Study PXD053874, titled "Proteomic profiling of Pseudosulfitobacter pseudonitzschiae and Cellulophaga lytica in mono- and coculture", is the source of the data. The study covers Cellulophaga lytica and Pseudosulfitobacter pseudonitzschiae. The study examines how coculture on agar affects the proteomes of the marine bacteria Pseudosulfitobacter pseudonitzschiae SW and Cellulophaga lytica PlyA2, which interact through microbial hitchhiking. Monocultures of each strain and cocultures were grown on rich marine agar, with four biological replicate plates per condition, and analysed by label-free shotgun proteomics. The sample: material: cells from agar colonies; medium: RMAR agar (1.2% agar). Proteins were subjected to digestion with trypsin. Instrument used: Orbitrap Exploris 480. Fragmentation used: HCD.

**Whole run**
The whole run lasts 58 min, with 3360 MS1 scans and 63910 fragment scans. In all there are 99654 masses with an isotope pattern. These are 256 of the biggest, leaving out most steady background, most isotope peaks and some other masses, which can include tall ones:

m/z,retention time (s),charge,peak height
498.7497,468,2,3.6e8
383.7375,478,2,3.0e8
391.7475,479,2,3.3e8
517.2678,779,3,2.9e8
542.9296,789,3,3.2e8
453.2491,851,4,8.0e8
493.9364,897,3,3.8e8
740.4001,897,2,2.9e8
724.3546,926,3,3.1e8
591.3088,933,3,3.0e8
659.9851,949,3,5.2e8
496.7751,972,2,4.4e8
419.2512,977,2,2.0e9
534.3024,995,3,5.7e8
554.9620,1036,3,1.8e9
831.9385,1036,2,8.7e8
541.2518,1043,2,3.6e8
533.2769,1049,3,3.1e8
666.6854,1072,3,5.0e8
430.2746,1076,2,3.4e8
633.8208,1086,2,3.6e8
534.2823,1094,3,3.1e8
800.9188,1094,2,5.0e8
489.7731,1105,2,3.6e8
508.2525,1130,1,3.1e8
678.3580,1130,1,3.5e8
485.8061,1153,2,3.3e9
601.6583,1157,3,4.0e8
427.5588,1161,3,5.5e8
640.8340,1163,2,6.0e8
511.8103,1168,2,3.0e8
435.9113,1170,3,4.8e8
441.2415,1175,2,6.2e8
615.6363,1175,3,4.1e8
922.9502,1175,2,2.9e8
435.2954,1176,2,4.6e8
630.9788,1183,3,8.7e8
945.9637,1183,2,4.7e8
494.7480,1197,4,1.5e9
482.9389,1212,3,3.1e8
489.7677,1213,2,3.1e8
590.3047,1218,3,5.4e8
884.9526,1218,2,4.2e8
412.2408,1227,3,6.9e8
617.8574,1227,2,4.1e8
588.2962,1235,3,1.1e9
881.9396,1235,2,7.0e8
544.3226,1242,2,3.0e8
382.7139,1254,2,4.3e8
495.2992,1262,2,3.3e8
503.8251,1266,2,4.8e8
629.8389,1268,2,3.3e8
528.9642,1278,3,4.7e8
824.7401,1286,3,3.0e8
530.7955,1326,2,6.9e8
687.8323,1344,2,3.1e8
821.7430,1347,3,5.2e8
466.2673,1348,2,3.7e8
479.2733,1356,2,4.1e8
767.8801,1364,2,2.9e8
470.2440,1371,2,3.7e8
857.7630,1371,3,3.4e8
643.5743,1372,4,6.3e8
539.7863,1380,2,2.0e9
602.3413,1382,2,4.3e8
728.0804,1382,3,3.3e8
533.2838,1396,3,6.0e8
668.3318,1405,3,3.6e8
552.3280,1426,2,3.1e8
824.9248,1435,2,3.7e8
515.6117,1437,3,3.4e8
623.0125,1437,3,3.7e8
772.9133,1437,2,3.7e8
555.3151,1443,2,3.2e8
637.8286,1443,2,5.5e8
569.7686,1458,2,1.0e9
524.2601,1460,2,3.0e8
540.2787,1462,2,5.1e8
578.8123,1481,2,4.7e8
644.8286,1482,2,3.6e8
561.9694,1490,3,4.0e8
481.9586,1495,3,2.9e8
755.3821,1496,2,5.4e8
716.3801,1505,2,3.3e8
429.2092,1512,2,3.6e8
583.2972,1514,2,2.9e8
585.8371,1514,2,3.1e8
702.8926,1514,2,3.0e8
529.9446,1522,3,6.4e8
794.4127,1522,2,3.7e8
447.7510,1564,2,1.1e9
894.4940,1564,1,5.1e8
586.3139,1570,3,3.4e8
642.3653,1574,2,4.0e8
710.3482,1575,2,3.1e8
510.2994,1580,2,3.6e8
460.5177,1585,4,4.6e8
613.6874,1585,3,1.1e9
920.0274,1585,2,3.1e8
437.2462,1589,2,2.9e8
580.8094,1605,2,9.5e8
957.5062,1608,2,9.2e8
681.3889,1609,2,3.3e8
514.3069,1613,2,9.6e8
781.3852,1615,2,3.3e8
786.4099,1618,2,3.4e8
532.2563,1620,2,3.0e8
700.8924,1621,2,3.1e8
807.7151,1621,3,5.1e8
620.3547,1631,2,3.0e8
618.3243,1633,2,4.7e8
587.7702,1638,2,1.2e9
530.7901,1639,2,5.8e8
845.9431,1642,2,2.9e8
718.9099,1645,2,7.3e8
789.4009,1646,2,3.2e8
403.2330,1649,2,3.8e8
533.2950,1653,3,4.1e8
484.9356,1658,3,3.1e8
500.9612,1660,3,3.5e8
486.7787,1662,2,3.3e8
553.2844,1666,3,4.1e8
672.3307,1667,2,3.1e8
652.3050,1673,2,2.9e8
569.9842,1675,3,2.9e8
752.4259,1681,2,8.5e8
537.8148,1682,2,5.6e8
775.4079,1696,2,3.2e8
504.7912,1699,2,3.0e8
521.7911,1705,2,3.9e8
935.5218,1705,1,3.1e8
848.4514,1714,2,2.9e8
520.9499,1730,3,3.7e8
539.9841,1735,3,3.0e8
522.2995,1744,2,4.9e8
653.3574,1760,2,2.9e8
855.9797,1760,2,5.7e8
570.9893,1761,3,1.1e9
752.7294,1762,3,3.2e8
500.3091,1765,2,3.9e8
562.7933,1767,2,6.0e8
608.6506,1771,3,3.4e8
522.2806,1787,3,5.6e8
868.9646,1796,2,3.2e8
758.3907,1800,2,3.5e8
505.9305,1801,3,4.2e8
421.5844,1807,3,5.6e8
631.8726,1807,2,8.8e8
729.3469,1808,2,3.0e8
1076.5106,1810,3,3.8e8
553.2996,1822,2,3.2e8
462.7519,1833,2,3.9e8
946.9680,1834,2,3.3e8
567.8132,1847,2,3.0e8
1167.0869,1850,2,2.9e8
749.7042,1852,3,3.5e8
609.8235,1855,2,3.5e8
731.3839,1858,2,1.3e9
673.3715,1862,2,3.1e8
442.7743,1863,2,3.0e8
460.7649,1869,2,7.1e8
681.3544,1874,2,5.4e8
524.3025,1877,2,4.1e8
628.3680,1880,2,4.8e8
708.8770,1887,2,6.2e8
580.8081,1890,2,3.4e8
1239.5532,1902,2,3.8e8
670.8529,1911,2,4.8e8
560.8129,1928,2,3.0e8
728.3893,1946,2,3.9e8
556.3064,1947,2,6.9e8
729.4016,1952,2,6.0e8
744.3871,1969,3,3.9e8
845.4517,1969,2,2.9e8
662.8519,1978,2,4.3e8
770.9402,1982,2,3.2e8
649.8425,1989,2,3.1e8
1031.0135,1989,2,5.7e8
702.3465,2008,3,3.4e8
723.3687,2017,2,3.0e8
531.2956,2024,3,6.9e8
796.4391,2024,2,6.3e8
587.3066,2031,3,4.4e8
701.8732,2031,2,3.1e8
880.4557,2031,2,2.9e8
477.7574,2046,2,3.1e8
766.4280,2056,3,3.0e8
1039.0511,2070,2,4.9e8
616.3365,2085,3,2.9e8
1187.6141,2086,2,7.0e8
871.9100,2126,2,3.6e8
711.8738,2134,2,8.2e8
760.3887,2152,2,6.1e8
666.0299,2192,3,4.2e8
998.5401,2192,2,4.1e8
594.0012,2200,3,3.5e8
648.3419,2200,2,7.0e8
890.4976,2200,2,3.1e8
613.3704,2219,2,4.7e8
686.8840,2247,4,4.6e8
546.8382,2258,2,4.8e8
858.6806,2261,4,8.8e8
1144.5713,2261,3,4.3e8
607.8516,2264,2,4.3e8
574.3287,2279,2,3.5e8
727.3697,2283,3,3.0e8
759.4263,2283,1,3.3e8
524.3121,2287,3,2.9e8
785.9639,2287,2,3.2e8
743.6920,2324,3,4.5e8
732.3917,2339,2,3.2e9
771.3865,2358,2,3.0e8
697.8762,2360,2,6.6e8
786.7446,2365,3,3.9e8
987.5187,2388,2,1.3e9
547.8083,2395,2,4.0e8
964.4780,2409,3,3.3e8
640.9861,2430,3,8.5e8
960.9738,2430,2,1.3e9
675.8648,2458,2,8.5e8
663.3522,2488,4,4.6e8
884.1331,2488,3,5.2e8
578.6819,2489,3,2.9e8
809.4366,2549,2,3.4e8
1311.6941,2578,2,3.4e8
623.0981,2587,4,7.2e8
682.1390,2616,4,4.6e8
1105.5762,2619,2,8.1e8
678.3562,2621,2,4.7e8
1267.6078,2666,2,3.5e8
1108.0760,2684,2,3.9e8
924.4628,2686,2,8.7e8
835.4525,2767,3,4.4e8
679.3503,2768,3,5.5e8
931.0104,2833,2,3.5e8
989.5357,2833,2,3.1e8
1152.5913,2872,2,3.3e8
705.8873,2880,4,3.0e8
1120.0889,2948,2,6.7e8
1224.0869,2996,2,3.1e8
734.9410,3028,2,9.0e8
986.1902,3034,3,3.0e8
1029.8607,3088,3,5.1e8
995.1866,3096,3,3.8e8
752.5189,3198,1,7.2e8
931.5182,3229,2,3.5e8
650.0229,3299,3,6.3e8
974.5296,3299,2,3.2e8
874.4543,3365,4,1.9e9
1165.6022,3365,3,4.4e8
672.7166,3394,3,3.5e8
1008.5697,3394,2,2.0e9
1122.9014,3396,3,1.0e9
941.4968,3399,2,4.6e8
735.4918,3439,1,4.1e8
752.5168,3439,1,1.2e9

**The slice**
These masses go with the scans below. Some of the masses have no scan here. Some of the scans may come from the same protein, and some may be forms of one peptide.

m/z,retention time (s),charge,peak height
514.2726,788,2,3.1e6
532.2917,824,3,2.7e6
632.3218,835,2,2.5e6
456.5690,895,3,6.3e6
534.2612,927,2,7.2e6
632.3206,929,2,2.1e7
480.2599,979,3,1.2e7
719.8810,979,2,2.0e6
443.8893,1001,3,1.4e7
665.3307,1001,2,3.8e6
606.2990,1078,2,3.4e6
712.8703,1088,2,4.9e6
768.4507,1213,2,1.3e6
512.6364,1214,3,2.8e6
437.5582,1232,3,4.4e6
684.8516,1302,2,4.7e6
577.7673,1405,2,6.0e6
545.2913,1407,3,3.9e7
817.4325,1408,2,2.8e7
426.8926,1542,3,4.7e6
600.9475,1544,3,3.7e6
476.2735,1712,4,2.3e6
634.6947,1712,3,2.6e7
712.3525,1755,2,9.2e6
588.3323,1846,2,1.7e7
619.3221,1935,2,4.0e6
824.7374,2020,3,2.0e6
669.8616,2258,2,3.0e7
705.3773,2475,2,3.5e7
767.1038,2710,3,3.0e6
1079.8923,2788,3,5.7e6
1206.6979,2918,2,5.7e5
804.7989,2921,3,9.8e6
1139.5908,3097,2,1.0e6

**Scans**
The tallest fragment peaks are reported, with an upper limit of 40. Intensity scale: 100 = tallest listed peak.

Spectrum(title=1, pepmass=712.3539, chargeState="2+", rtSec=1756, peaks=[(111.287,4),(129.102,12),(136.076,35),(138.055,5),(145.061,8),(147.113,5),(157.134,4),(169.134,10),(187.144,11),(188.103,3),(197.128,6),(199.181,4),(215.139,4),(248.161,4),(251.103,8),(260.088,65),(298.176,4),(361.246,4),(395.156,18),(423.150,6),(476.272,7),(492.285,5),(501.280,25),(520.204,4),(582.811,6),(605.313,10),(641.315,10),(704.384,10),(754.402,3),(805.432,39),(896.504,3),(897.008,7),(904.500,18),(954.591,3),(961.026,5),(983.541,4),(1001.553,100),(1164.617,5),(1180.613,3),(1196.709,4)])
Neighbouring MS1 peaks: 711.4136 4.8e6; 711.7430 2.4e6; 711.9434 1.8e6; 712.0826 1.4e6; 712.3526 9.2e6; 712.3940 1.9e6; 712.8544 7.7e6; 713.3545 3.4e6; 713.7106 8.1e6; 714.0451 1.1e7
Explained peaks:
  147.113 y1
  248.161 y2
  361.246 y3
  476.272 y4
  605.313 y5
  704.384 y6
  805.432 y7
  904.500 y8
  1001.553 y9
  501.280 y9^2
  1164.617 y10
  582.811 y10^2
  145.061 b2
  260.088 b3
  423.150 b4
  520.204 b5
  129.102 y1-H2O
  983.541 y9-H2O
  395.156 a4
  169.134 int(PV-CO)
  187.144 int(LT-CO)
  197.128 int(PV)
  215.139 int(LT)
  298.176 int(PVT)
  641.315 int(PVTVED)
  136.076 imm Y
Leading candidate: SGDYPVTVEDLTK
Probability: 0.99
Runners-up: none close

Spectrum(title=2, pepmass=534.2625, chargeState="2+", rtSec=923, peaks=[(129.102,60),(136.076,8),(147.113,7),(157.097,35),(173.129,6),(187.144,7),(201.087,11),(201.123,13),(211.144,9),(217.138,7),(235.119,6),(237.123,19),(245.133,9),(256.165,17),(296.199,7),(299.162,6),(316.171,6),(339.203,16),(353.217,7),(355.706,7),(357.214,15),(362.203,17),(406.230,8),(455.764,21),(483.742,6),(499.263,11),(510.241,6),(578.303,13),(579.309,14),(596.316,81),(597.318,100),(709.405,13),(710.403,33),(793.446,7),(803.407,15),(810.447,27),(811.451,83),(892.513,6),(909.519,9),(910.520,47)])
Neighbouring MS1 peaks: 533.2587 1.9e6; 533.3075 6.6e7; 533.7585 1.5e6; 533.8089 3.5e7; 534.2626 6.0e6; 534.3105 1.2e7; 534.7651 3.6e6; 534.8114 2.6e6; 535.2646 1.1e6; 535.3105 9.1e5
Explained peaks:
  147.113 y1
  803.407 y7
  483.742 y8^2
  129.102 y1-H2O
  237.123 a2
  136.076 imm Y
Leading candidate: TYGDHTVFK
Probability: 0.90
Runners-up: none close
Likely interfering peptide: GVVTLPHGTGK, 2+, precursor 533.31. Ions: b2 157.097, b3 256.165, b4 357.214, y4 362.203, y5 499.263, y6 596.316, y8 810.447, y9 909.519

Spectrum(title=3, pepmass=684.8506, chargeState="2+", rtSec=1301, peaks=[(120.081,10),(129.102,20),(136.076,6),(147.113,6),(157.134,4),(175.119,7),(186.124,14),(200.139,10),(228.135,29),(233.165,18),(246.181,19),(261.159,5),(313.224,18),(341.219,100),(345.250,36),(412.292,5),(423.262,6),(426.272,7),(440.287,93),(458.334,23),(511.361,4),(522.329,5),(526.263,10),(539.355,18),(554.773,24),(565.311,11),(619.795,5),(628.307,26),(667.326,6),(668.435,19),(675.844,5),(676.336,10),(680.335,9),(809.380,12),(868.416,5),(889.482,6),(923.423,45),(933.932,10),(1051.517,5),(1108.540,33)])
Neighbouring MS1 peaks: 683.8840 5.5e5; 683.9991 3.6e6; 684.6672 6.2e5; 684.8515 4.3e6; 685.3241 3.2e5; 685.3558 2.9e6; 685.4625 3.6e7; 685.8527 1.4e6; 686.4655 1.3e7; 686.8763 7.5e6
Explained peaks:
  175.119 y1
  889.482 y7
  675.844 precursor-NH3^2
  136.076 imm Y
Leading candidate: MAYLNKELETR via the M+1 peak
Probability: 0.25
Runners-up: none close

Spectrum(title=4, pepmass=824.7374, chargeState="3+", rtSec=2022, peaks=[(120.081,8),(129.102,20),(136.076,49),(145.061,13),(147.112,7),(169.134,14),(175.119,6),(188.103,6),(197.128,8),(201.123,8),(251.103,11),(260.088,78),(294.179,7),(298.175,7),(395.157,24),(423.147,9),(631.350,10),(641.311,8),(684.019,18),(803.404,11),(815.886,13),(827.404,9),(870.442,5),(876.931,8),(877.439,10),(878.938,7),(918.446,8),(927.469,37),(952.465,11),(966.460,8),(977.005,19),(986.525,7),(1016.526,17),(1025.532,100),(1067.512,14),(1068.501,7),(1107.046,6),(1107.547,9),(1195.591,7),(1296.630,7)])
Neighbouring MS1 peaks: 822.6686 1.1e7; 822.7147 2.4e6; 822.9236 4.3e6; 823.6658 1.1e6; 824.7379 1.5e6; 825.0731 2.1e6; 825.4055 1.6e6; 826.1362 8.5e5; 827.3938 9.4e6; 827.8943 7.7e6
Against scan 1, the neutral mass is about 1048.50 Da heavier. Recurring here: scan 1's b2, b3, b4 and y1. Moved by the same mass, divided by the ion's charge: scan 1's y9^2 to 1025.532 (y18^2 here), y10^2 to 1107.046 (y19^2 here).
Explained peaks:
  147.112 y1
  294.179 y2
  197.128 y3^2
  631.350 y5
  803.404 y7
  966.460 y8
  1067.512 y9
  1195.591 y10
  827.404 y14^2
  876.931 y15^2
  927.469 y16^2
  977.005 y17^2
  1025.532 y18^2
  1107.046 y19^2
  145.061 b2
  260.088 b3
  423.147 b4
  129.102 y1-H2O
  918.446 y16-H2O^2
  1016.526 y18-H2O^2
  395.157 a4
  201.123 int(VT)
  298.175 int(PVT)
  641.311 int(PVTVED)
  120.081 imm F
  136.076 imm Y
  877.439 y15^2+i
  1107.547 y19^2+i
Leading candidate: SGDYPVTVEDLTKTYGDHTVFK
Probability: 0.99
Runners-up: none close

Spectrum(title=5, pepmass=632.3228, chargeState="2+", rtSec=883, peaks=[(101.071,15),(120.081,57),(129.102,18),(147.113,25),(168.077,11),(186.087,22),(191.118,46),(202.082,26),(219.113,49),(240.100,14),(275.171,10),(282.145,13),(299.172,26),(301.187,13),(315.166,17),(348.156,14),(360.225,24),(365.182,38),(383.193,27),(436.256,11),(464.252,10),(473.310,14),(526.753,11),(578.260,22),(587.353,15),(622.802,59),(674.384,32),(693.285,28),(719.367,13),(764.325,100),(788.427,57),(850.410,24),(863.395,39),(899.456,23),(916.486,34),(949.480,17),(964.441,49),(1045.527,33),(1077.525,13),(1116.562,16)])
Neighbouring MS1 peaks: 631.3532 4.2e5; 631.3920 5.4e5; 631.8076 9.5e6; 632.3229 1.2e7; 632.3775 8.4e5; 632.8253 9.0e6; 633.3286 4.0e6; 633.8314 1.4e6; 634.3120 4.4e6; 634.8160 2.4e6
Explained peaks:
  147.113 y1
  719.367 y8
  850.410 y9
  949.480 y10
  202.082 b2
  315.166 b3
  129.102 y1-H2O
  1045.527 y11-NH3
  101.071 imm Q
Leading candidate: SNIVMAGQTGTGK
Probability: 0.90
Runners-up: none close

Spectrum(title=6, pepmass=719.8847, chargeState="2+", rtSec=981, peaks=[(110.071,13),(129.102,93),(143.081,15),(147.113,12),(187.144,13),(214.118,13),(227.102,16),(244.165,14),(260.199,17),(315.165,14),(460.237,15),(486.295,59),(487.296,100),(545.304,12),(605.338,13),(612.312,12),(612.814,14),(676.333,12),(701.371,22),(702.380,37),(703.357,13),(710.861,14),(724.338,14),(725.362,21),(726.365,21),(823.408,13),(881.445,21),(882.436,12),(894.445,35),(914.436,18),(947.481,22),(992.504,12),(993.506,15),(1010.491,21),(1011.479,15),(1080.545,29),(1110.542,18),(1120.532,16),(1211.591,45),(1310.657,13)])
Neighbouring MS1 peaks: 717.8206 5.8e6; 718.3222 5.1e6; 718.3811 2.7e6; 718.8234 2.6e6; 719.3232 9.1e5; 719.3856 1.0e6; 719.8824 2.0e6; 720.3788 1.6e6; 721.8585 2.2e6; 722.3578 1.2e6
Explained peaks:
  147.113 y1
  724.338 y5
  823.408 y6
  894.445 y7
  993.506 y8
  1080.545 y9
  1211.591 y10
  1310.657 y11
  545.304 b5
  992.504 b9
  129.102 y1-H2O
  710.861 precursor-H2O^2
  110.071 imm H
Leading candidate: KVMSVAVYNHYK
Probability: 0.99
Runners-up: none close

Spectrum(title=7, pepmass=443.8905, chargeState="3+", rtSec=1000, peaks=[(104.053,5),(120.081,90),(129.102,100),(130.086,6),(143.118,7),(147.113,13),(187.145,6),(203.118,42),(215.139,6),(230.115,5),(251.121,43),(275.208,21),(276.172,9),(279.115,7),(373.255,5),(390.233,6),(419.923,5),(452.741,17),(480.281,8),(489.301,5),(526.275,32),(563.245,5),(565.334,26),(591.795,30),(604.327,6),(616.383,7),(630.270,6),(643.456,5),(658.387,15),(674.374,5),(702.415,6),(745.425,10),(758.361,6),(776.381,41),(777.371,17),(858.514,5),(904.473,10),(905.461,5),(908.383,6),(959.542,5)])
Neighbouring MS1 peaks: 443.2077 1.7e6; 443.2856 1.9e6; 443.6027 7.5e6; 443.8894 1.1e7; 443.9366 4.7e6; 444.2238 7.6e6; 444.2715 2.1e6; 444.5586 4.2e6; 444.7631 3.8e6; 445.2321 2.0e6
Explained peaks:
  147.113 y1
  275.208 y2
  390.233 y3
  489.301 y4
  604.327 y5
  776.381 y7
  904.473 y8
  452.741 y8^2
  526.275 y9^2
  591.795 y10^2
  279.115 b2
  129.102 y1-H2O
  130.086 y1-NH3
  758.361 y7-H2O
  251.121 a2
  276.172 int(FK)
  104.053 imm M
  120.081 imm F
Leading candidate: FMFKGDDVDKK
Probability: 0.99
Runners-up: none close

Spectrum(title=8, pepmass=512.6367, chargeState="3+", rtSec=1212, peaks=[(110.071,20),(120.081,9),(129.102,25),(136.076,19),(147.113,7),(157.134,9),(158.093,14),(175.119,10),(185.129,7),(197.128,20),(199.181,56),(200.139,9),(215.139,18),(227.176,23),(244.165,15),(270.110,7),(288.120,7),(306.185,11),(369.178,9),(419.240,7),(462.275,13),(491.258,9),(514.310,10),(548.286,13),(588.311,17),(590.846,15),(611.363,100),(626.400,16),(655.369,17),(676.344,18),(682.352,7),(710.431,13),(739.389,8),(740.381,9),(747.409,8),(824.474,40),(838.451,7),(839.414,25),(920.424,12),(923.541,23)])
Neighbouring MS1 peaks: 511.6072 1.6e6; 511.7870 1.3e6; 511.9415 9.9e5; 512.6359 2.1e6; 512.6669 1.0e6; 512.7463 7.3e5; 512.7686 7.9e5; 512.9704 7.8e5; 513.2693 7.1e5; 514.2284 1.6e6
Explained peaks:
  175.119 y1
  514.310 y5
  611.363 y6
  306.185 y6^2
  710.431 y7
  824.474 y8
  923.541 y9
  462.275 y9^2
  590.846 y12^2
  655.369 y13^2
  227.176 b2
  158.093 y1-NH3
  199.181 a2
  197.128 int(VP)
  270.110 int(EGT-H2O)
  288.120 int(EGT)
Leading candidate: LLEGTVVNVPPKGGR
Probability: 0.99
Runners-up: none close

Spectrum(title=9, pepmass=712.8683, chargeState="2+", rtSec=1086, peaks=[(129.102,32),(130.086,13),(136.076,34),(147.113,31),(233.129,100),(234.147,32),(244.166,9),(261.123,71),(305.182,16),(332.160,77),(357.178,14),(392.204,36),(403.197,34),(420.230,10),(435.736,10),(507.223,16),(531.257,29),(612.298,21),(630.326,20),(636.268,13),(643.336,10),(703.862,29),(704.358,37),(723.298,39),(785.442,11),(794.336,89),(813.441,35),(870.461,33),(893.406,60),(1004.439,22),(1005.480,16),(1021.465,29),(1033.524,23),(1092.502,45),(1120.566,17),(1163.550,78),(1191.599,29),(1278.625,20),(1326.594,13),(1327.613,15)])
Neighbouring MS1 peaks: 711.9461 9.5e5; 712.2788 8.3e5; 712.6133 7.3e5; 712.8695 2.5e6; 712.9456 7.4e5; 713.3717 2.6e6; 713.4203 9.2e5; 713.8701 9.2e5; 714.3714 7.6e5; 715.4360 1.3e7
Explained peaks:
  147.113 y1
  234.147 y2
  305.182 y3
  612.298 y6
  643.336 b5
  813.441 b7
  870.461 b8
  435.736 b8^2
  1033.524 b9
  1120.566 b10
  1191.599 b11
  1278.625 b12
  129.102 y1-H2O
  130.086 y1-NH3
  785.442 a7
  703.862 precursor-H2O^2
  704.358 precursor-NH3^2
  136.076 imm Y
Leading candidate: RLNMQAVGYSASK
Probability: 0.99
Runners-up: none close

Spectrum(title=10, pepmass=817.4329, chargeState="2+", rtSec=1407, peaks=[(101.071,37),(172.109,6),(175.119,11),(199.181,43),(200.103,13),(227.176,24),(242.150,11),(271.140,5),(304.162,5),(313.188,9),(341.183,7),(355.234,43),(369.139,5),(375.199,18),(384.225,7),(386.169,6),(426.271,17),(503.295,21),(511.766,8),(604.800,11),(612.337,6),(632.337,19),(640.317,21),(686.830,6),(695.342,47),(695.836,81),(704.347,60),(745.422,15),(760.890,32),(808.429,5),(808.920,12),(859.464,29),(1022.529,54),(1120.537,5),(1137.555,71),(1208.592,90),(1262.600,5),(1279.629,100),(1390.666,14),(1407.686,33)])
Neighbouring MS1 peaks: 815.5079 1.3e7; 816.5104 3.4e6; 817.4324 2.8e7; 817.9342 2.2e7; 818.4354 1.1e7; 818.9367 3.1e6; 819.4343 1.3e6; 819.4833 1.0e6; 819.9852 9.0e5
Explained peaks:
  175.119 y1
  304.162 y2
  375.199 y3
  503.295 y4
  632.337 y5
  745.422 y6
  859.464 y7
  1022.529 y8
  511.766 y8^2
  1137.555 y9
  1208.592 y10
  604.800 y10^2
  1279.629 y11
  640.317 y11^2
  1407.686 y12
  704.347 y12^2
  760.890 y13^2
  227.176 b2
  355.234 b3
  426.271 b4
  612.337 b6
  1120.537 y9-NH3
  1262.600 y11-NH3
  1390.666 y12-NH3
  695.342 y12-H2O^2
  695.836 y12-NH3^2
  199.181 a2
  808.429 precursor-H2O^2
  808.920 precursor-NH3^2
  172.109 int(QA-CO)
  200.103 int(QA)
  242.150 int(LQ)
  271.140 int(QAA)
  313.188 int(LQA)
  384.225 int(LQAA)
  386.169 int(QAAD)
  101.071 imm Q
Leading candidate: LLQAADYNLEKAER
Probability: 0.99
Runners-up: none close

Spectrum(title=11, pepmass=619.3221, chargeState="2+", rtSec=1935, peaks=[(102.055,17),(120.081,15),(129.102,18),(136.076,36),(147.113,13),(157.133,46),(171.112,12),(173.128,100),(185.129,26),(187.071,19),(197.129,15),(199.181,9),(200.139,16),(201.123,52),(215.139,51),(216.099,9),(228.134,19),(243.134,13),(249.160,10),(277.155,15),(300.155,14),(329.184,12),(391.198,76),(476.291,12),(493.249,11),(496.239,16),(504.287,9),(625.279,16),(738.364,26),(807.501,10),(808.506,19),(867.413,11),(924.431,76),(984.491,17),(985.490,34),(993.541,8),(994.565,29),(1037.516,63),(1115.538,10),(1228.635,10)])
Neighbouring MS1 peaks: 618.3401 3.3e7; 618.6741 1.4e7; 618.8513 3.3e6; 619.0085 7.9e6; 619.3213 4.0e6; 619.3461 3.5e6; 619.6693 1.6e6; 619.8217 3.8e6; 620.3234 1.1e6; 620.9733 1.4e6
Explained peaks:
  147.113 y1
  496.239 y4
  625.279 y5
  738.364 y6
  867.413 y7
  924.431 y8
  1037.516 y9
  201.123 b2
  129.102 y1-H2O
  173.128 a2
  171.112 int(LG)
  187.071 int(GE)
  215.139 int(EI-CO)
  243.134 int(EI)
  300.155 int(LGE)
  102.055 imm E
  136.076 imm Y
Leading candidate: SILGEIEYEGK
Probability: 0.99
Runners-up: none close

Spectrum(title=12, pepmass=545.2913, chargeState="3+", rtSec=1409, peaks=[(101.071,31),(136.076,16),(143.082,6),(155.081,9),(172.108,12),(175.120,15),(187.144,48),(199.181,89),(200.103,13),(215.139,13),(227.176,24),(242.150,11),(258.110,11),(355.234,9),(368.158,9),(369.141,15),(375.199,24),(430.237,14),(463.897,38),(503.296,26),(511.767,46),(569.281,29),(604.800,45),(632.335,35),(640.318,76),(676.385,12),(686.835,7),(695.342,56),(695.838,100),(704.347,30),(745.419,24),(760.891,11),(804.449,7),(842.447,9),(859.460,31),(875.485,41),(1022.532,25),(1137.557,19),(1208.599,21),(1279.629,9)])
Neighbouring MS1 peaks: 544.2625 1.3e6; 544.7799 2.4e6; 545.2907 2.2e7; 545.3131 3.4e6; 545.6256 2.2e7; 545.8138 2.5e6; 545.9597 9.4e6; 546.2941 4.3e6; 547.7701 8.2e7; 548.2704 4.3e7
Same neutral mass as scan 10, in a different charge state and at about the same time. The peaks in common include that scan's y8^2, y9, y10, y10^2, y11, y11^2, y12^2 and y13^2.
Explained peaks:
  175.120 y1
  375.199 y3
  503.296 y4
  632.335 y5
  745.419 y6
  859.460 y7
  430.237 y7^2
  1022.532 y8
  511.767 y8^2
  1137.557 y9
  569.281 y9^2
  1208.599 y10
  604.800 y10^2
  1279.629 y11
  640.318 y11^2
  704.347 y12^2
  760.891 y13^2
  227.176 b2
  355.234 b3
  842.447 y7-NH3
  695.342 y12-H2O^2
  695.838 y12-NH3^2
  199.181 a2
  143.082 int(AA)
  172.108 int(QA-CO)
  200.103 int(QA)
  242.150 int(LQ)
  258.110 int(AAD)
  101.071 imm Q
  136.076 imm Y
Leading candidate: LLQAADYNLEKAER
Probability: 0.99
Runners-up: none close

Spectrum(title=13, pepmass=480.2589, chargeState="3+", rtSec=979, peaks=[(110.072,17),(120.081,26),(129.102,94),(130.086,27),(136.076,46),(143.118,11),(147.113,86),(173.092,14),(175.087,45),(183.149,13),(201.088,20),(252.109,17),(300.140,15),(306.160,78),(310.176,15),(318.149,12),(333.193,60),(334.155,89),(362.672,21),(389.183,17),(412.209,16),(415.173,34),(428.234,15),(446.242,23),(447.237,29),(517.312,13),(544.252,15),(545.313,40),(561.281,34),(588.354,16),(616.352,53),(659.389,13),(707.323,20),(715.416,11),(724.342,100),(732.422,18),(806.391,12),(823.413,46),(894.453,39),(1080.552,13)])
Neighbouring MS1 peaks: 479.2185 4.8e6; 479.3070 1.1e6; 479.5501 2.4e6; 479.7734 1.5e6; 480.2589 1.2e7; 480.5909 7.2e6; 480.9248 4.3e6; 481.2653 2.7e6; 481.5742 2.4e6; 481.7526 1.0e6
The same neutral mass as scan 6, in a different charge state and at about the same time. Shared peaks include scan 6's b5, y1, y5, y6, y7 and y9.
Explained peaks:
  147.113 y1
  310.176 y2
  447.237 y3
  561.281 y4
  724.342 y5
  362.672 y5^2
  823.413 y6
  412.209 y6^2
  894.453 y7
  1080.552 y9
  446.242 b4
  545.313 b5
  616.352 b6
  715.416 b7
  129.102 y1-H2O
  130.086 y1-NH3
  544.252 y4-NH3
  707.323 y5-NH3
  806.391 y6-NH3
  428.234 b4-H2O
  588.354 a6
  252.109 int(NH)
  300.140 int(VMS-H2O)
  318.149 int(VMS)
  389.183 int(MSVA)
  415.173 int(YNH)
  110.072 imm H
  136.076 imm Y
Leading candidate: KVMSVAVYNHYK
Probability: 0.99
Runners-up: none close

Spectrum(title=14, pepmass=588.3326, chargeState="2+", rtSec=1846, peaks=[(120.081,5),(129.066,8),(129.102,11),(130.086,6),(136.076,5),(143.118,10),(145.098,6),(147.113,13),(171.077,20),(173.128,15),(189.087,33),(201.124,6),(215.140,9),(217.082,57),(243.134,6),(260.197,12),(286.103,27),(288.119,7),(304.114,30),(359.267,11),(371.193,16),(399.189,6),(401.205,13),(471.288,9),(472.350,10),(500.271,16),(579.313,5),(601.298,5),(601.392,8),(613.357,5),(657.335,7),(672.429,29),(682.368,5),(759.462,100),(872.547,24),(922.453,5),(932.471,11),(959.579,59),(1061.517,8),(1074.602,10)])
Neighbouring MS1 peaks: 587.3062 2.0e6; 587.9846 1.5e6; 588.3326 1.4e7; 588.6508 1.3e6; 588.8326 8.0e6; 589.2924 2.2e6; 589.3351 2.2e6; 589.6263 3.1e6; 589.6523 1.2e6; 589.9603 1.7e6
Explained peaks:
  147.113 y1
  260.197 y2
  359.267 y3
  472.350 y4
  601.392 y5
  672.429 y6
  759.462 y7
  872.547 y8
  959.579 y9
  1074.602 y10
  217.082 b2
  304.114 b3
  129.102 y1-H2O
  130.086 y1-NH3
  471.288 y9-H2O^2
  286.103 b3-H2O
  399.189 b4-H2O
  189.087 a2
  173.128 int(SL-CO)
  201.124 int(SL)
  215.140 int(EL-CO)
  243.134 int(EL)
  288.119 int(SAE)
  401.205 int(LSAE)
Leading candidate: TDSLSAELVLK
Probability: 0.99
Runners-up: none close

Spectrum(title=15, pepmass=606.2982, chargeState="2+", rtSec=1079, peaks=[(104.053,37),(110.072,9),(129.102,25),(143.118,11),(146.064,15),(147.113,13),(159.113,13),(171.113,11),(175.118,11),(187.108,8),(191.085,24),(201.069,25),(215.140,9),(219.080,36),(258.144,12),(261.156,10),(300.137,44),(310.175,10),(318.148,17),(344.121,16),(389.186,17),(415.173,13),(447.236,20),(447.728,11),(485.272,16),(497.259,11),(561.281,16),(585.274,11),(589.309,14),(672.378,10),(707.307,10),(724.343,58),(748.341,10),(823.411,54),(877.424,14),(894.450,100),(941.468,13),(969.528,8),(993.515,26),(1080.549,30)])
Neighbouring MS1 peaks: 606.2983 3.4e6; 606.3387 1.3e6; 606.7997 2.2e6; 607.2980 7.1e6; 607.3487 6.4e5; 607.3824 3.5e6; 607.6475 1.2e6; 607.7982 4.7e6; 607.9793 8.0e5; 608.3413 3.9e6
Relative to scan 6, this peptide measures about 227.17 Da lighter. Recurring here: scan 6's y1, y5, y6, y7, y8 and y9.
Explained peaks:
  147.113 y1
  310.175 y2
  447.236 y3
  561.281 y4
  724.343 y5
  823.411 y6
  894.450 y7
  447.728 y7^2
  993.515 y8
  497.259 y8^2
  1080.549 y9
  219.080 b2
  318.148 b3
  389.186 b4
  129.102 y1-H2O
  877.424 y7-NH3
  201.069 b2-H2O
  300.137 b3-H2O
  748.341 b7-NH3
  191.085 a2
  143.118 int(VA-CO)
  159.113 int(SV-CO)
  171.113 int(VA)
  187.108 int(SV)
  258.144 int(SVA)
  415.173 int(YNH)
  104.053 imm M
  110.072 imm H
Leading candidate: MSVAVYNHYK
Probability: 0.99
Runners-up: none close

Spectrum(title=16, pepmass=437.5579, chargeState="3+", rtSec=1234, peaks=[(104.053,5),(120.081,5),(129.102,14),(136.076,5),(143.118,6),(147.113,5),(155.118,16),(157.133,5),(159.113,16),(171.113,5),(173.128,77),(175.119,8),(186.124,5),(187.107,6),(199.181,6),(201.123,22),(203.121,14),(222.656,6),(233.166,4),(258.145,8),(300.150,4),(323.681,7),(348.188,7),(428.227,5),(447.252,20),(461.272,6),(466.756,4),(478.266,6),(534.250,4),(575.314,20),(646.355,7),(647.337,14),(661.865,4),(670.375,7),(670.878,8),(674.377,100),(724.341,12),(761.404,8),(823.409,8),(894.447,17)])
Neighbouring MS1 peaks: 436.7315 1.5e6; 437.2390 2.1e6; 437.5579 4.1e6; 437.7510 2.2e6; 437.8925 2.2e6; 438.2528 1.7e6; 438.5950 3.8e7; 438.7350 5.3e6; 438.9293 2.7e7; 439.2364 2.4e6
Relative to scan 15, the neutral mass is about 99.07 Da heavier. Recurring here: that scan's y1, y5, y6 and y7.
Explained peaks:
  147.113 y1
  724.341 y5
  823.409 y6
  894.447 y7
  129.102 y1-H2O
  203.121 a2
  104.053 imm M
  136.076 imm Y
Leading candidate: VMSVAVYNHYK
Probability: 0.90
Runners-up: none close

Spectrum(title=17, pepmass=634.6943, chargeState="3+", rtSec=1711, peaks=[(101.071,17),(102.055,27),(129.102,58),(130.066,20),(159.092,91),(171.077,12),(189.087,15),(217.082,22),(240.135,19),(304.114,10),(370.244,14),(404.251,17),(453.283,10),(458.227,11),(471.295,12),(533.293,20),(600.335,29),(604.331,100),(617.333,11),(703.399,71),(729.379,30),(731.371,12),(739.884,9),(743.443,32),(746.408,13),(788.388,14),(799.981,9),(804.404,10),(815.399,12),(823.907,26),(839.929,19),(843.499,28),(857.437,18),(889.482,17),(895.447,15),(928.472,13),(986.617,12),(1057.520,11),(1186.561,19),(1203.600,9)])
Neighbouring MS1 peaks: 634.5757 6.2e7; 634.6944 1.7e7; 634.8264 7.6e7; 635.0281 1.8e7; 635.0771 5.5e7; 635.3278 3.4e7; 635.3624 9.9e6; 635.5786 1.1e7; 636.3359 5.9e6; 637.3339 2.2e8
Compared with scan 14, the neutral mass is about 726.41 Da heavier. Shared peaks include scan 14's b2 and b3. Shifted by that mass: that scan's y2 to 986.617 (y8 here).
Explained peaks:
  617.333 y5
  986.617 y8
  743.443 y13^2
  799.981 y14^2
  843.499 y15^2
  217.082 b2
  304.114 b3
  129.102 y1-H2O
  189.087 a2
  102.055 imm E
Leading candidate: TDSLSAELVLKKPMEIK
Probability: 0.90
Runners-up: none close

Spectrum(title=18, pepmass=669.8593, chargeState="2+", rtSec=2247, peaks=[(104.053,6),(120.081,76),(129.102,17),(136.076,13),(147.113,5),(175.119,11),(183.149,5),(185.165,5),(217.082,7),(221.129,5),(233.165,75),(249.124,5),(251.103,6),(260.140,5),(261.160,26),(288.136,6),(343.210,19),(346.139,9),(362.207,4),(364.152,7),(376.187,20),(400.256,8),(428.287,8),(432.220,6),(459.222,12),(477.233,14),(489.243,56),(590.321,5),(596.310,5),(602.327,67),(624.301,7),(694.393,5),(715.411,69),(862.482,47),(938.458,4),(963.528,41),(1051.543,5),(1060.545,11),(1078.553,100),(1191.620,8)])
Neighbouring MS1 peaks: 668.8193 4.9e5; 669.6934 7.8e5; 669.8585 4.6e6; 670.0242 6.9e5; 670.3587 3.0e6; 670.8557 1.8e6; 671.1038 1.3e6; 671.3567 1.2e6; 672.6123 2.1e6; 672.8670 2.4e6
Explained peaks:
  175.119 y1
  432.220 y3
  489.243 y4
  602.327 y5
  715.411 y6
  862.482 y7
  963.528 y8
  1078.553 y9
  261.160 b2
  376.187 b3
  477.233 b4
  624.301 b5
  1060.545 y9-H2O
  459.222 b4-H2O
  233.165 a2
  596.310 a5
  217.082 int(DT)
  221.129 int(TF-CO)
  249.124 int(TF)
  346.139 int(DTF-H2O)
  362.207 int(TFI)
  364.152 int(DTF)
  120.081 imm F
Leading candidate: FLDTFIIGQER
Probability: 0.99
Runners-up: none close

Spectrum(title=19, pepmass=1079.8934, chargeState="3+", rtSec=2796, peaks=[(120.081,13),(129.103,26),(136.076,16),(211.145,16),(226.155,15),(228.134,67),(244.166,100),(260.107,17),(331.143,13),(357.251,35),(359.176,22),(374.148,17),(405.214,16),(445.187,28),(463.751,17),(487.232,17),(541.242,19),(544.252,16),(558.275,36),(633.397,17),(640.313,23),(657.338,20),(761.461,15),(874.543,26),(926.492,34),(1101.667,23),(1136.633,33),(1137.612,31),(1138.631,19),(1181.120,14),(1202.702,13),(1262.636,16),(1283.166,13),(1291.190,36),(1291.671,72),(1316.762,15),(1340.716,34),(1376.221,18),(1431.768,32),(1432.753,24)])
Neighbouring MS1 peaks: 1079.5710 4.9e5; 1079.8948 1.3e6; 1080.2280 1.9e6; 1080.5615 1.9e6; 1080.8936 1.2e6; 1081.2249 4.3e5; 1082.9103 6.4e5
Explained peaks:
  244.166 y2
  357.251 y3
  633.397 y5
  761.461 y6
  874.543 y7
  1101.667 y9
  1202.702 y10
  1316.762 y11
  1431.768 y12
  1137.612 y20^2
  1181.120 y21^2
  1262.636 y22^2
  1340.716 y24^2
  1376.221 y25^2
  228.134 b2
  359.176 b3
  487.232 b4
  558.275 b5
  657.338 b6
  129.103 y1-H2O
  226.155 y2-H2O
  541.242 b5-NH3
  640.313 b6-NH3
  211.145 int(IP)
  260.107 int(MQ)
  331.143 int(MQA)
  374.148 int(NMQ)
  405.214 int(LQY)
  445.187 int(NMQA)
  136.076 imm Y
Leading candidate: LNMQAVGYSASKLDDNVDNTNILQYIIPK
Probability: 0.99
Runners-up: none close

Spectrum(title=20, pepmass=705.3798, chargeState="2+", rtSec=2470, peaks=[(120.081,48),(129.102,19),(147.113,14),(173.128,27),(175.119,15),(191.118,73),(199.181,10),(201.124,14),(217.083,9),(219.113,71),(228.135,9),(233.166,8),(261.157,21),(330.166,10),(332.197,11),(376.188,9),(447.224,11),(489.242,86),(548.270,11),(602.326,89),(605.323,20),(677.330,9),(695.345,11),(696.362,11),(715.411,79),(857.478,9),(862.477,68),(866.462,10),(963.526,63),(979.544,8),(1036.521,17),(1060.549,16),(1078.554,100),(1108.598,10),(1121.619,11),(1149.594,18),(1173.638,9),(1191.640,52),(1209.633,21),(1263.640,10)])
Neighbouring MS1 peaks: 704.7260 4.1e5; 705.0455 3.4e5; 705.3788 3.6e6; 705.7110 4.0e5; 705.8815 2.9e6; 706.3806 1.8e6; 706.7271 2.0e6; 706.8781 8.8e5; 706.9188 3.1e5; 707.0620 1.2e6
Compared with scan 18, this peptide measures about 71.04 Da heavier. Shared peaks include scan 18's y1, y4, y5, y6, y7, y8 and y9. Shifted by that mass: that scan's b2 to 332.197 (b3 here), b3 to 447.224 (b4 here), b4 to 548.270 (b5 here), b5 to 695.345 (b6 here).
Explained peaks:
  175.119 y1
  489.242 y4
  602.326 y5
  715.411 y6
  862.477 y7
  963.526 y8
  1078.554 y9
  1191.640 y10
  219.113 b2
  332.197 b3
  447.224 b4
  548.270 b5
  695.345 b6
  1060.549 y9-H2O
  1173.638 y10-H2O
  677.330 b6-H2O
  191.118 a2
  217.083 int(DT)
  330.166 int(LDT)
  376.188 int(FLD)
  120.081 imm F
Leading candidate: AFLDTFIIGQER
Probability: 0.99
Runners-up: none close

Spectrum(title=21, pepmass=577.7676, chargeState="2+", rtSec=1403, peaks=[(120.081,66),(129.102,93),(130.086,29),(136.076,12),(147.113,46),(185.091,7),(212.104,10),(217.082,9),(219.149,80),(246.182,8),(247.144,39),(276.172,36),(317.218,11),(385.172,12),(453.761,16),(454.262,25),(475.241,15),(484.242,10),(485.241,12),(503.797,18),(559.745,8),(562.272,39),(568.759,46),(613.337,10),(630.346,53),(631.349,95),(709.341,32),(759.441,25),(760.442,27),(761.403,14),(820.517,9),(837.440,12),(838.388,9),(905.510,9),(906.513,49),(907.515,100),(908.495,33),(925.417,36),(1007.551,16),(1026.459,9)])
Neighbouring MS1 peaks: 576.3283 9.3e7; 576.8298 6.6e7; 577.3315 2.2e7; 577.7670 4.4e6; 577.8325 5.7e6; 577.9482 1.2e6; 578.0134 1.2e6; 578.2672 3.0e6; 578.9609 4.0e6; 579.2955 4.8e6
Explained peaks:
  475.241 y4
  562.272 y5
  709.341 y6
  838.388 y7
  925.417 y8
  1026.459 y9
  212.104 b2-H2O
  568.759 precursor-H2O^2
  120.081 imm F
Leading candidate: QTSEFSGGWR
Probability: 0.99
Runners-up: none close

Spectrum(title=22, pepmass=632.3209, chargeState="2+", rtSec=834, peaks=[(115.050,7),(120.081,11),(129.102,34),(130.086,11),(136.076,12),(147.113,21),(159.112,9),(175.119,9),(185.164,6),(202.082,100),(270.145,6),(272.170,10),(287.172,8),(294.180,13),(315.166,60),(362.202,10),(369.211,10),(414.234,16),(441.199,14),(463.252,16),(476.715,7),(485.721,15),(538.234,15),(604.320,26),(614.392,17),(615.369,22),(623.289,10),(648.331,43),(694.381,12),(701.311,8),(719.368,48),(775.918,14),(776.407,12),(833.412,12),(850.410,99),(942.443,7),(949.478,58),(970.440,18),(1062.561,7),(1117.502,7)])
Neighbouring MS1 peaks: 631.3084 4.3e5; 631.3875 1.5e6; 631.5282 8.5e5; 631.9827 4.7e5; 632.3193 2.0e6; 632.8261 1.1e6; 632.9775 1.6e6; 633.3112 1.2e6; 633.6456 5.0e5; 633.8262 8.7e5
Same precursor as scan 5. The peaks in common include that scan's b2, b3, y1, y8, y9 and y10.
Explained peaks:
  147.113 y1
  362.202 y4
  463.252 y5
  648.331 y7
  719.368 y8
  850.410 y9
  949.478 y10
  1062.561 y11
  202.082 b2
  315.166 b3
  414.234 b4
  129.102 y1-H2O
  130.086 y1-NH3
  942.443 b10-NH3
  287.172 a3
Leading candidate: SNIVMAGQTGTGK
Probability: 0.99
Runners-up: none close

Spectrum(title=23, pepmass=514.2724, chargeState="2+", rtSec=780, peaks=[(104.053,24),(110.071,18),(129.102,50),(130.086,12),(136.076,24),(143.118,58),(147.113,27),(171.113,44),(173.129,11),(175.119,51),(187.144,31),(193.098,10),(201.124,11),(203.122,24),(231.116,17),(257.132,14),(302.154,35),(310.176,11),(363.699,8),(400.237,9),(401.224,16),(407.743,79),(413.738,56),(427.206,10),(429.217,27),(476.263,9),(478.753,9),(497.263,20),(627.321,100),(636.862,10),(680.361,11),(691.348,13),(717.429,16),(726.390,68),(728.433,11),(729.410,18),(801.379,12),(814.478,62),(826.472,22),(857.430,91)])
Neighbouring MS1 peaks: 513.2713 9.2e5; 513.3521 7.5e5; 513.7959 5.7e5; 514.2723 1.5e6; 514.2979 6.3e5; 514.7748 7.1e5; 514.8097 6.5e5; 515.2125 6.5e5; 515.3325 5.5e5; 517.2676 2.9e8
Explained peaks:
  175.119 y1
  427.206 y3
  627.321 y5
  726.390 y6
  363.699 y6^2
  857.430 y7
  429.217 y7^2
  478.753 y8^2
  171.113 b2
  302.154 b3
  401.224 b4
  143.118 a2
  173.129 int(IS-CO)
  201.124 int(IS)
  203.122 int(VM-CO)
  231.116 int(VM)
  104.053 imm M
  110.071 imm H
Leading candidate: AVMVISHDR
Probability: 0.99
Runners-up: none close

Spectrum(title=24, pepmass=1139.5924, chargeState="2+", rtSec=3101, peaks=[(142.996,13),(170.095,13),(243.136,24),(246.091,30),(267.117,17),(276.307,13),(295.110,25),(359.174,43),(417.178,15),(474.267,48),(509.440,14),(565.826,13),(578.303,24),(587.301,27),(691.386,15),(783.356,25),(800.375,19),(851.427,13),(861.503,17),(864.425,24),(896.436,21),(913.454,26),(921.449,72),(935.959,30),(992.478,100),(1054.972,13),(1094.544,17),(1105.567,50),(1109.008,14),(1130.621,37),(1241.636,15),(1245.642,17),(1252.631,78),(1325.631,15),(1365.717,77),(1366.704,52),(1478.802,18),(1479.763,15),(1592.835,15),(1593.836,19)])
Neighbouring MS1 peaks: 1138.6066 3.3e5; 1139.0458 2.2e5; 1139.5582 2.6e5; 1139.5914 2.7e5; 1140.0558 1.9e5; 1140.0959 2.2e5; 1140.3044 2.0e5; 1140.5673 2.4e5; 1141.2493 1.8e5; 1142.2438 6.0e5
Explained peaks:
  474.267 y4
  864.425 y8
  921.449 y9
  992.478 y10
  1105.567 y11
  1252.631 y12
  1365.717 y13
  1478.802 y14
  1592.835 y15
  243.136 b2
  800.375 b7
  913.454 b8
  783.356 b7-NH3
  896.436 b8-NH3
  1593.836 y15+i
Leading candidate: IEVNTENILFIAGGAFDGIER
Probability: 0.99
Runners-up: none close

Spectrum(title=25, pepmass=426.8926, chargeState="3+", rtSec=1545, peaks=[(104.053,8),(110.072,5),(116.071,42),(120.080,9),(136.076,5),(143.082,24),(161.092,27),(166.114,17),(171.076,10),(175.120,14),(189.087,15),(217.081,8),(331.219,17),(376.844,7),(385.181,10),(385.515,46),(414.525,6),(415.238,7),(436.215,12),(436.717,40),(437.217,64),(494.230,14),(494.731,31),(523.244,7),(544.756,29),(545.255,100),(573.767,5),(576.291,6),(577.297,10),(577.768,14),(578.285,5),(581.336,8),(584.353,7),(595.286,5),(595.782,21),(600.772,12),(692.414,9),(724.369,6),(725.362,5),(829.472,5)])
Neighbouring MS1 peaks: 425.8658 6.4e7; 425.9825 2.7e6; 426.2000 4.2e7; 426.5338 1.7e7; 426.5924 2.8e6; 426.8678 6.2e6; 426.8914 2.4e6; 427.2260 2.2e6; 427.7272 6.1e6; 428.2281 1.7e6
Explained peaks:
  175.120 y1
  692.414 y5
  829.472 y6
  415.238 y6^2
  110.072 imm H
  136.076 imm Y
Leading candidate: ANYTHYLQLR
Probability: 0.90
Runners-up: none close

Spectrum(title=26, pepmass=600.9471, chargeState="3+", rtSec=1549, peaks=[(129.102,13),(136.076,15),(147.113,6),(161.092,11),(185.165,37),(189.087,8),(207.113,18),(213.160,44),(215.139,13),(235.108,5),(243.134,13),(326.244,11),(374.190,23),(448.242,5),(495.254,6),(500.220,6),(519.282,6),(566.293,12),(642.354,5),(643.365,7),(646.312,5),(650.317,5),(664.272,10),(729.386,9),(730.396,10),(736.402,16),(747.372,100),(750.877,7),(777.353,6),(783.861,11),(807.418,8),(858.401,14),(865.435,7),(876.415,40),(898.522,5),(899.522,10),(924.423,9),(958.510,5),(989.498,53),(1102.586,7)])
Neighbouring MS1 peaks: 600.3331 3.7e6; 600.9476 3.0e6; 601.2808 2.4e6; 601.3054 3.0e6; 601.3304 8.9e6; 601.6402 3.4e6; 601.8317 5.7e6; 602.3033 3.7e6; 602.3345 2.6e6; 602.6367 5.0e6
Explained peaks:
  664.272 y5
  777.353 y6
  924.423 y7
  783.861 y12^2
  235.108 b2
  646.312 y10-NH3^2
  207.113 a2
  136.076 imm Y
Leading candidate: AYEEQQKFIEDNMR
Probability: 0.90
Runners-up: none close
Likely interfering peptide: TSLGKEYGTEGLANSFK, 3+, precursor 601.31. Ions: y1 147.113, b2 189.087, y4 495.254, y5 566.293, y7 736.402, y8 865.435

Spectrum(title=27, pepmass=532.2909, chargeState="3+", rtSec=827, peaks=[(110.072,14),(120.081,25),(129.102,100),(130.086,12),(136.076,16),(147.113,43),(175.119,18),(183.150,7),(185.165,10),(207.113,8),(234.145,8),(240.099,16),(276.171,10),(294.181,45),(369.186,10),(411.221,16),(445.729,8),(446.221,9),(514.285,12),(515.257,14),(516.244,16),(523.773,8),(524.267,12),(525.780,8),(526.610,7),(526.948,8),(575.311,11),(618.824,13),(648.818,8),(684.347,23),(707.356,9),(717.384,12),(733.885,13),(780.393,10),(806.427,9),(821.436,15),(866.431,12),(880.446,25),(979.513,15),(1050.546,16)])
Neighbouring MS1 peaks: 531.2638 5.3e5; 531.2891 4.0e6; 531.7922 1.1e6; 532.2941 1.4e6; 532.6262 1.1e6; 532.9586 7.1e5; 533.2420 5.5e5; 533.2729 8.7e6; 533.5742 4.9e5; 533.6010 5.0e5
Against scan 13, the neutral mass is about 156.10 Da heavier. Shifted by that mass: that scan's y4 to 717.384 (y5 here), y5 to 880.446 (y6 here), y6 to 979.513 (y7 here), y7 to 1050.546 (y8 here).
Explained peaks:
  175.119 y1
  717.384 y5
  880.446 y6
  979.513 y7
  1050.546 y8
  525.780 y8^2
  575.311 y9^2
  618.824 y10^2
  684.347 y11^2
  733.885 y12^2
  526.610 precursor-NH3^3
  110.072 imm H
  136.076 imm Y
  526.948 precursor-NH3^3+i
Leading candidate: KVMSVAVYNHYKR
Probability: 0.99
Runners-up: none close

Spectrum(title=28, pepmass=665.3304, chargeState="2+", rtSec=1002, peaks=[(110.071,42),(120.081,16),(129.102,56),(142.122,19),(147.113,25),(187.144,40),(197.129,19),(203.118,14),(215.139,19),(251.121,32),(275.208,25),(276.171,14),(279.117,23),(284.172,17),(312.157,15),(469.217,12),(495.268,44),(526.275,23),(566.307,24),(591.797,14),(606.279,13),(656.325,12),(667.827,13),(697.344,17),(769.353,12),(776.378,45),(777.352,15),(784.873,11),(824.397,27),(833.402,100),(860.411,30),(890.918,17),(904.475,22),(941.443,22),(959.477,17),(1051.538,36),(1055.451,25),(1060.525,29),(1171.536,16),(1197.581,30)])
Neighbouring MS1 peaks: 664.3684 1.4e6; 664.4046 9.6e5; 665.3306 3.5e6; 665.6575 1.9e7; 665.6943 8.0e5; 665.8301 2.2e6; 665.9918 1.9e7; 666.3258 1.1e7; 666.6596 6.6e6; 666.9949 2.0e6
The same neutral mass as scan 7, in a different charge state and at about the same time. The peaks in common include that scan's b2, y1, y2, y7, y8, y9^2 and y10^2.
Explained peaks:
  147.113 y1
  275.208 y2
  776.378 y7
  904.475 y8
  1051.538 y9
  526.275 y9^2
  591.797 y10^2
  279.117 b2
  1055.451 b9
  129.102 y1-H2O
  251.121 a2
  656.325 precursor-H2O^2
  120.081 imm F
Leading candidate: FMFKGDDVDKK
Probability: 0.99
Runners-up: none close
Likely interfering peptide: LTDPSFHHTVYMAPNHK, 3+, precursor 665.66. Ions: b2 215.139, y2 284.172, y4 495.268, y5 566.307, y6 697.344, y7 860.411, y8 959.477, y9 1060.525, y10 1197.581

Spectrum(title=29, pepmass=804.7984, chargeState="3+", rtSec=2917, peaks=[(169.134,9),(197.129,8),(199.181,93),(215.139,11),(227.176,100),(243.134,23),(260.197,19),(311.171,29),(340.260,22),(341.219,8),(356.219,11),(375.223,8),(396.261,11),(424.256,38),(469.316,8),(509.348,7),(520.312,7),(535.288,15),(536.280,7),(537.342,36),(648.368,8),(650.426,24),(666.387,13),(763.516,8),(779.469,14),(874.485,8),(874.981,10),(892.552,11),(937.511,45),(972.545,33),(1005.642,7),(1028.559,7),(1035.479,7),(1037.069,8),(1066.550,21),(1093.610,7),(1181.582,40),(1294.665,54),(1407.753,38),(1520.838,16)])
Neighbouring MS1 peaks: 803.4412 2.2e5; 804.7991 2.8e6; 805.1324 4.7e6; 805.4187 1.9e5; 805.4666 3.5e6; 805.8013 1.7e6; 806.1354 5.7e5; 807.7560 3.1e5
Explained peaks:
  260.197 y2
  375.223 y3
  937.511 y8
  1066.550 y9
  1181.582 y10
  1294.665 y11
  1407.753 y12
  1520.838 y13
  874.485 y15^2
  972.545 y17^2
  1037.069 y18^2
  1093.610 y19^2
  227.176 b2
  340.260 b3
  779.469 b7
  892.552 b8
  1005.642 b9
  1028.559 y18-NH3^2
  199.181 a2
  169.134 int(PV-CO)
  197.129 int(PV)
  215.139 int(LE-CO)
  243.134 int(LE)
  311.171 int(PVN)
  341.219 int(NLL)
  356.219 int(LLE)
  424.256 int(PVNL)
  537.342 int(PVNLL)
  650.426 int(PVNLLI)
  874.981 y15^2+i
Leading candidate: LLLEPVNLLILDEPTNHLDLK
Probability: 0.99
Runners-up: none close

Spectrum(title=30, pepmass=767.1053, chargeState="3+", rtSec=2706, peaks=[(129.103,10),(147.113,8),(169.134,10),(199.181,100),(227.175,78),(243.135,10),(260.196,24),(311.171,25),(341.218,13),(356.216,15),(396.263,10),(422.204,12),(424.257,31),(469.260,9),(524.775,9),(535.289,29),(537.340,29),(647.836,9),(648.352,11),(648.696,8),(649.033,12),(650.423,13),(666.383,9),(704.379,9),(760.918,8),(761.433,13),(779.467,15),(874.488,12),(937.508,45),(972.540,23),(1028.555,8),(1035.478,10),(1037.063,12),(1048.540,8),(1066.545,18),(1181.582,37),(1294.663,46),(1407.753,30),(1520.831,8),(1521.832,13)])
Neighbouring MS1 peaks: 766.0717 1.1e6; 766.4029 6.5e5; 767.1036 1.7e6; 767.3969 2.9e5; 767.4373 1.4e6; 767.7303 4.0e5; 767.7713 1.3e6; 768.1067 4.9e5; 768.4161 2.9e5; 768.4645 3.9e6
Relative to scan 29, the neutral mass is about 113.08 Da lighter. Shared peaks include that scan's y9, y10, y11, y12, y13, y15^2, y17^2 and y18^2. Shifted by that mass: scan 29's b7 to 666.383 (b6 here), b8 to 779.467 (b7 here).
Explained peaks:
  147.113 y1
  260.196 y2
  937.508 y8
  469.260 y8^2
  1066.545 y9
  1181.582 y10
  1294.663 y11
  647.836 y11^2
  1407.753 y12
  704.379 y12^2
  1520.831 y13
  760.918 y13^2
  874.488 y15^2
  972.540 y17^2
  648.696 y17^3
  1037.063 y18^2
  227.175 b2
  356.216 b3
  666.383 b6
  779.467 b7
  129.103 y1-H2O
  1048.540 y9-H2O
  524.775 y9-H2O^2
  1028.555 y18-NH3^2
  199.181 a2
  761.433 precursor-NH3^3
  243.135 int(LE)
  311.171 int(PVN)
  341.218 int(NLL)
  424.257 int(PVNL)
  537.340 int(PVNLL)
  650.423 int(PVNLLI)
  649.033 y17^3+i
  1521.832 y13+i
Leading candidate: LLEPVNLLILDEPTNHLDLK
Probability: 0.99
Runners-up: none close

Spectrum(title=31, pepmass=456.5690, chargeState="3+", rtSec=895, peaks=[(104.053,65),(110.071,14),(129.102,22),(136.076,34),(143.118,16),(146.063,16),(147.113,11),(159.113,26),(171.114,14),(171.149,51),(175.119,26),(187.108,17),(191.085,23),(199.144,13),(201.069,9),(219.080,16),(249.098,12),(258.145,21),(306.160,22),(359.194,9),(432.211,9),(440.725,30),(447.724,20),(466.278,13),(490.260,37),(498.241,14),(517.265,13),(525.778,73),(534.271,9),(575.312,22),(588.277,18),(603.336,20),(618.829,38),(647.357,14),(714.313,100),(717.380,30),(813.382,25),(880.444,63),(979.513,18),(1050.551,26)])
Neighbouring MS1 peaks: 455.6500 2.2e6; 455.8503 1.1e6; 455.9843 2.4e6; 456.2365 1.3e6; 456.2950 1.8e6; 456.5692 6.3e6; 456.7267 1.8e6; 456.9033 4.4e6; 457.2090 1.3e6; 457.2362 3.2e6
Against scan 15, this peptide measures about 156.10 Da heavier. Shared peaks include that scan's b2. Moved by the same mass: scan 15's y2 to 466.278 (y3 here), y3 to 603.336 (y4 here), y4 to 717.380 (y5 here), y5 to 880.444 (y6 here), y6 to 979.513 (y7 here).
Explained peaks:
  175.119 y1
  466.278 y3
  603.336 y4
  717.380 y5
  359.194 y5^2
  880.444 y6
  440.725 y6^2
  979.513 y7
  490.260 y7^2
  1050.551 y8
  525.778 y8^2
  575.312 y9^2
  618.829 y10^2
  219.080 b2
  432.211 y6-NH3^2
  517.265 y8-NH3^2
  201.069 b2-H2O
  191.085 a2
  143.118 int(VA-CO)
  159.113 int(SV-CO)
  171.114 int(VA)
  187.108 int(SV)
  258.145 int(SVA)
  104.053 imm M
  110.071 imm H
  136.076 imm Y
Leading candidate: MSVAVYNHYKR
Probability: 0.99
Runners-up: none close

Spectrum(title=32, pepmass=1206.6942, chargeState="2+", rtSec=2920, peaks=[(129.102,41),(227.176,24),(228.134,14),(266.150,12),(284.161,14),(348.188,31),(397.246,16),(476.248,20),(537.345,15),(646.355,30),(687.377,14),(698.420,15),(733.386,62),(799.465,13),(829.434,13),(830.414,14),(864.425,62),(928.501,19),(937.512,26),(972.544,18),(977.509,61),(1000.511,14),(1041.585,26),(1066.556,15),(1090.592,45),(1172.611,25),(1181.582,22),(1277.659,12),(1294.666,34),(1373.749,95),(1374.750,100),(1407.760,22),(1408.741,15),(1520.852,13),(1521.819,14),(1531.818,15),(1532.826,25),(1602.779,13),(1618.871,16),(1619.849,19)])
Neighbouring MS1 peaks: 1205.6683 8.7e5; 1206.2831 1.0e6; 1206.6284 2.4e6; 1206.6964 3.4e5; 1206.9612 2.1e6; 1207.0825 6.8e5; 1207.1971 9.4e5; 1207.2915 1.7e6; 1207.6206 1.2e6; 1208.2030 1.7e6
Same neutral mass as scan 29, in a different charge state and at about the same time. Shared peaks include scan 29's b2, y8, y9, y10, y11, y12 and y17^2.
Explained peaks:
  937.512 y8
  1066.556 y9
  1181.582 y10
  1294.666 y11
  1407.760 y12
  972.544 y17^2
  227.176 b2
  129.102 y1-H2O
Leading candidate: LLLEPVNLLILDEPTNHLDLK
Probability: 0.90
Runners-up: none close
Likely interfering peptide: LVKDELTELMGGDAEGINLSGTPSVILMSGLQGSGK, 3+, precursor 1206.29. Ions: y4 348.188, y5 476.248, y7 646.355, y8 733.386, y9 864.425, b8 928.501, y10 977.509, b9 1041.585, y11 1090.592, y14 1373.749, y16 1531.818

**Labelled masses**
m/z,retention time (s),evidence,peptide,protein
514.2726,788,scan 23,AVMVISHDR,Probable ATP-binding protein YbiT (F0RAJ6)
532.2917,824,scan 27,KVMSVAVYNHYKR,clpX
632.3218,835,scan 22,SNIVMAGQTGTGK,clpX
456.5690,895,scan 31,MSVAVYNHYKR,clpX
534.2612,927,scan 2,TYGDHTVFK,Probable ATP-binding protein YbiT (F0RAJ6)
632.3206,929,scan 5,SNIVMAGQTGTGK,clpX
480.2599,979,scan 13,KVMSVAVYNHYK,clpX
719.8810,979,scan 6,KVMSVAVYNHYK,clpX
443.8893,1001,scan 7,FMFKGDDVDKK,Probable ATP-binding protein YbiT (F0RAJ6)
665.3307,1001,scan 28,FMFKGDDVDKK,Probable ATP-binding protein YbiT (F0RAJ6)
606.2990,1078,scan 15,MSVAVYNHYK,clpX
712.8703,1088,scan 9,RLNMQAVGYSASK,clpX
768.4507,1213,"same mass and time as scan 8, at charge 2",LLEGTVVNVPPKGGR,clpX
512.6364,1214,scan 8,LLEGTVVNVPPKGGR,clpX
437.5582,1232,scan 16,VMSVAVYNHYK,clpX
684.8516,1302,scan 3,MAYLNKELETR via the M+1 peak (only a guess),"Probable ATP-binding protein YbiT (F0RAJ6), if the peptide is right"
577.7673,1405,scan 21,QTSEFSGGWR,Probable ATP-binding protein YbiT (F0RAJ6)
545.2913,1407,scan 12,LLQAADYNLEKAER,clpX
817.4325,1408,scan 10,LLQAADYNLEKAER,clpX
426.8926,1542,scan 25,ANYTHYLQLR,Probable ATP-binding protein YbiT (F0RAJ6)
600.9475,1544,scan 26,AYEEQQKFIEDNMR,Probable ATP-binding protein YbiT (F0RAJ6)
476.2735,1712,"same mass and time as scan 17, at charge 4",TDSLSAELVLKKPMEIK,clpX
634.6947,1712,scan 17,TDSLSAELVLKKPMEIK,clpX
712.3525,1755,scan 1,SGDYPVTVEDLTK,Probable ATP-binding protein YbiT (F0RAJ6)
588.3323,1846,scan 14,TDSLSAELVLK,clpX
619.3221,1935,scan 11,SILGEIEYEGK,Probable ATP-binding protein YbiT (F0RAJ6)
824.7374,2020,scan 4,SGDYPVTVEDLTKTYGDHTVFK,Probable ATP-binding protein YbiT (F0RAJ6)
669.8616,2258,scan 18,FLDTFIIGQER,clpX
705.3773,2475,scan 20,AFLDTFIIGQER,clpX
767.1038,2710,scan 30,LLEPVNLLILDEPTNHLDLK,Probable ATP-binding protein YbiT (F0RAJ6)
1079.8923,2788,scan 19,LNMQAVGYSASKLDDNVDNTNILQYIIPK,clpX
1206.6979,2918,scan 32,LLLEPVNLLILDEPTNHLDLK,Probable ATP-binding protein YbiT (F0RAJ6)
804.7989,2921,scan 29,LLLEPVNLLILDEPTNHLDLK,Probable ATP-binding protein YbiT (F0RAJ6)
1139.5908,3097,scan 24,IEVNTENILFIAGGAFDGIER,clpX

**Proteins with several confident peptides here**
- Scans 1, 2, 4, 7, 11, 21, 23, 25, 26, 28, 29, 30 and 32: 11 peptides of Probable ATP-binding protein YbiT (Celly_0554, F0RAJ6). These scans cover residues 160-169, 212-220, 243-252, 262-275, 323-344, 372-382, 431-441 and 458-478 of its 545 residues. Scan 3 may belong here too.
- Scans 5, 6, 8, 9, 10, 12, 13, 14, 15, 16, 17, 18, 19, 20, 22, 24, 27 and 31: 15 peptides of ATP-dependent Clp protease ATP-binding subunit ClpX (clpX, F0RD58). These scans cover residues 50-78, 81-93, 109-121, 161-174, 210-224, 232-252 and 257-286 of its 411 residues.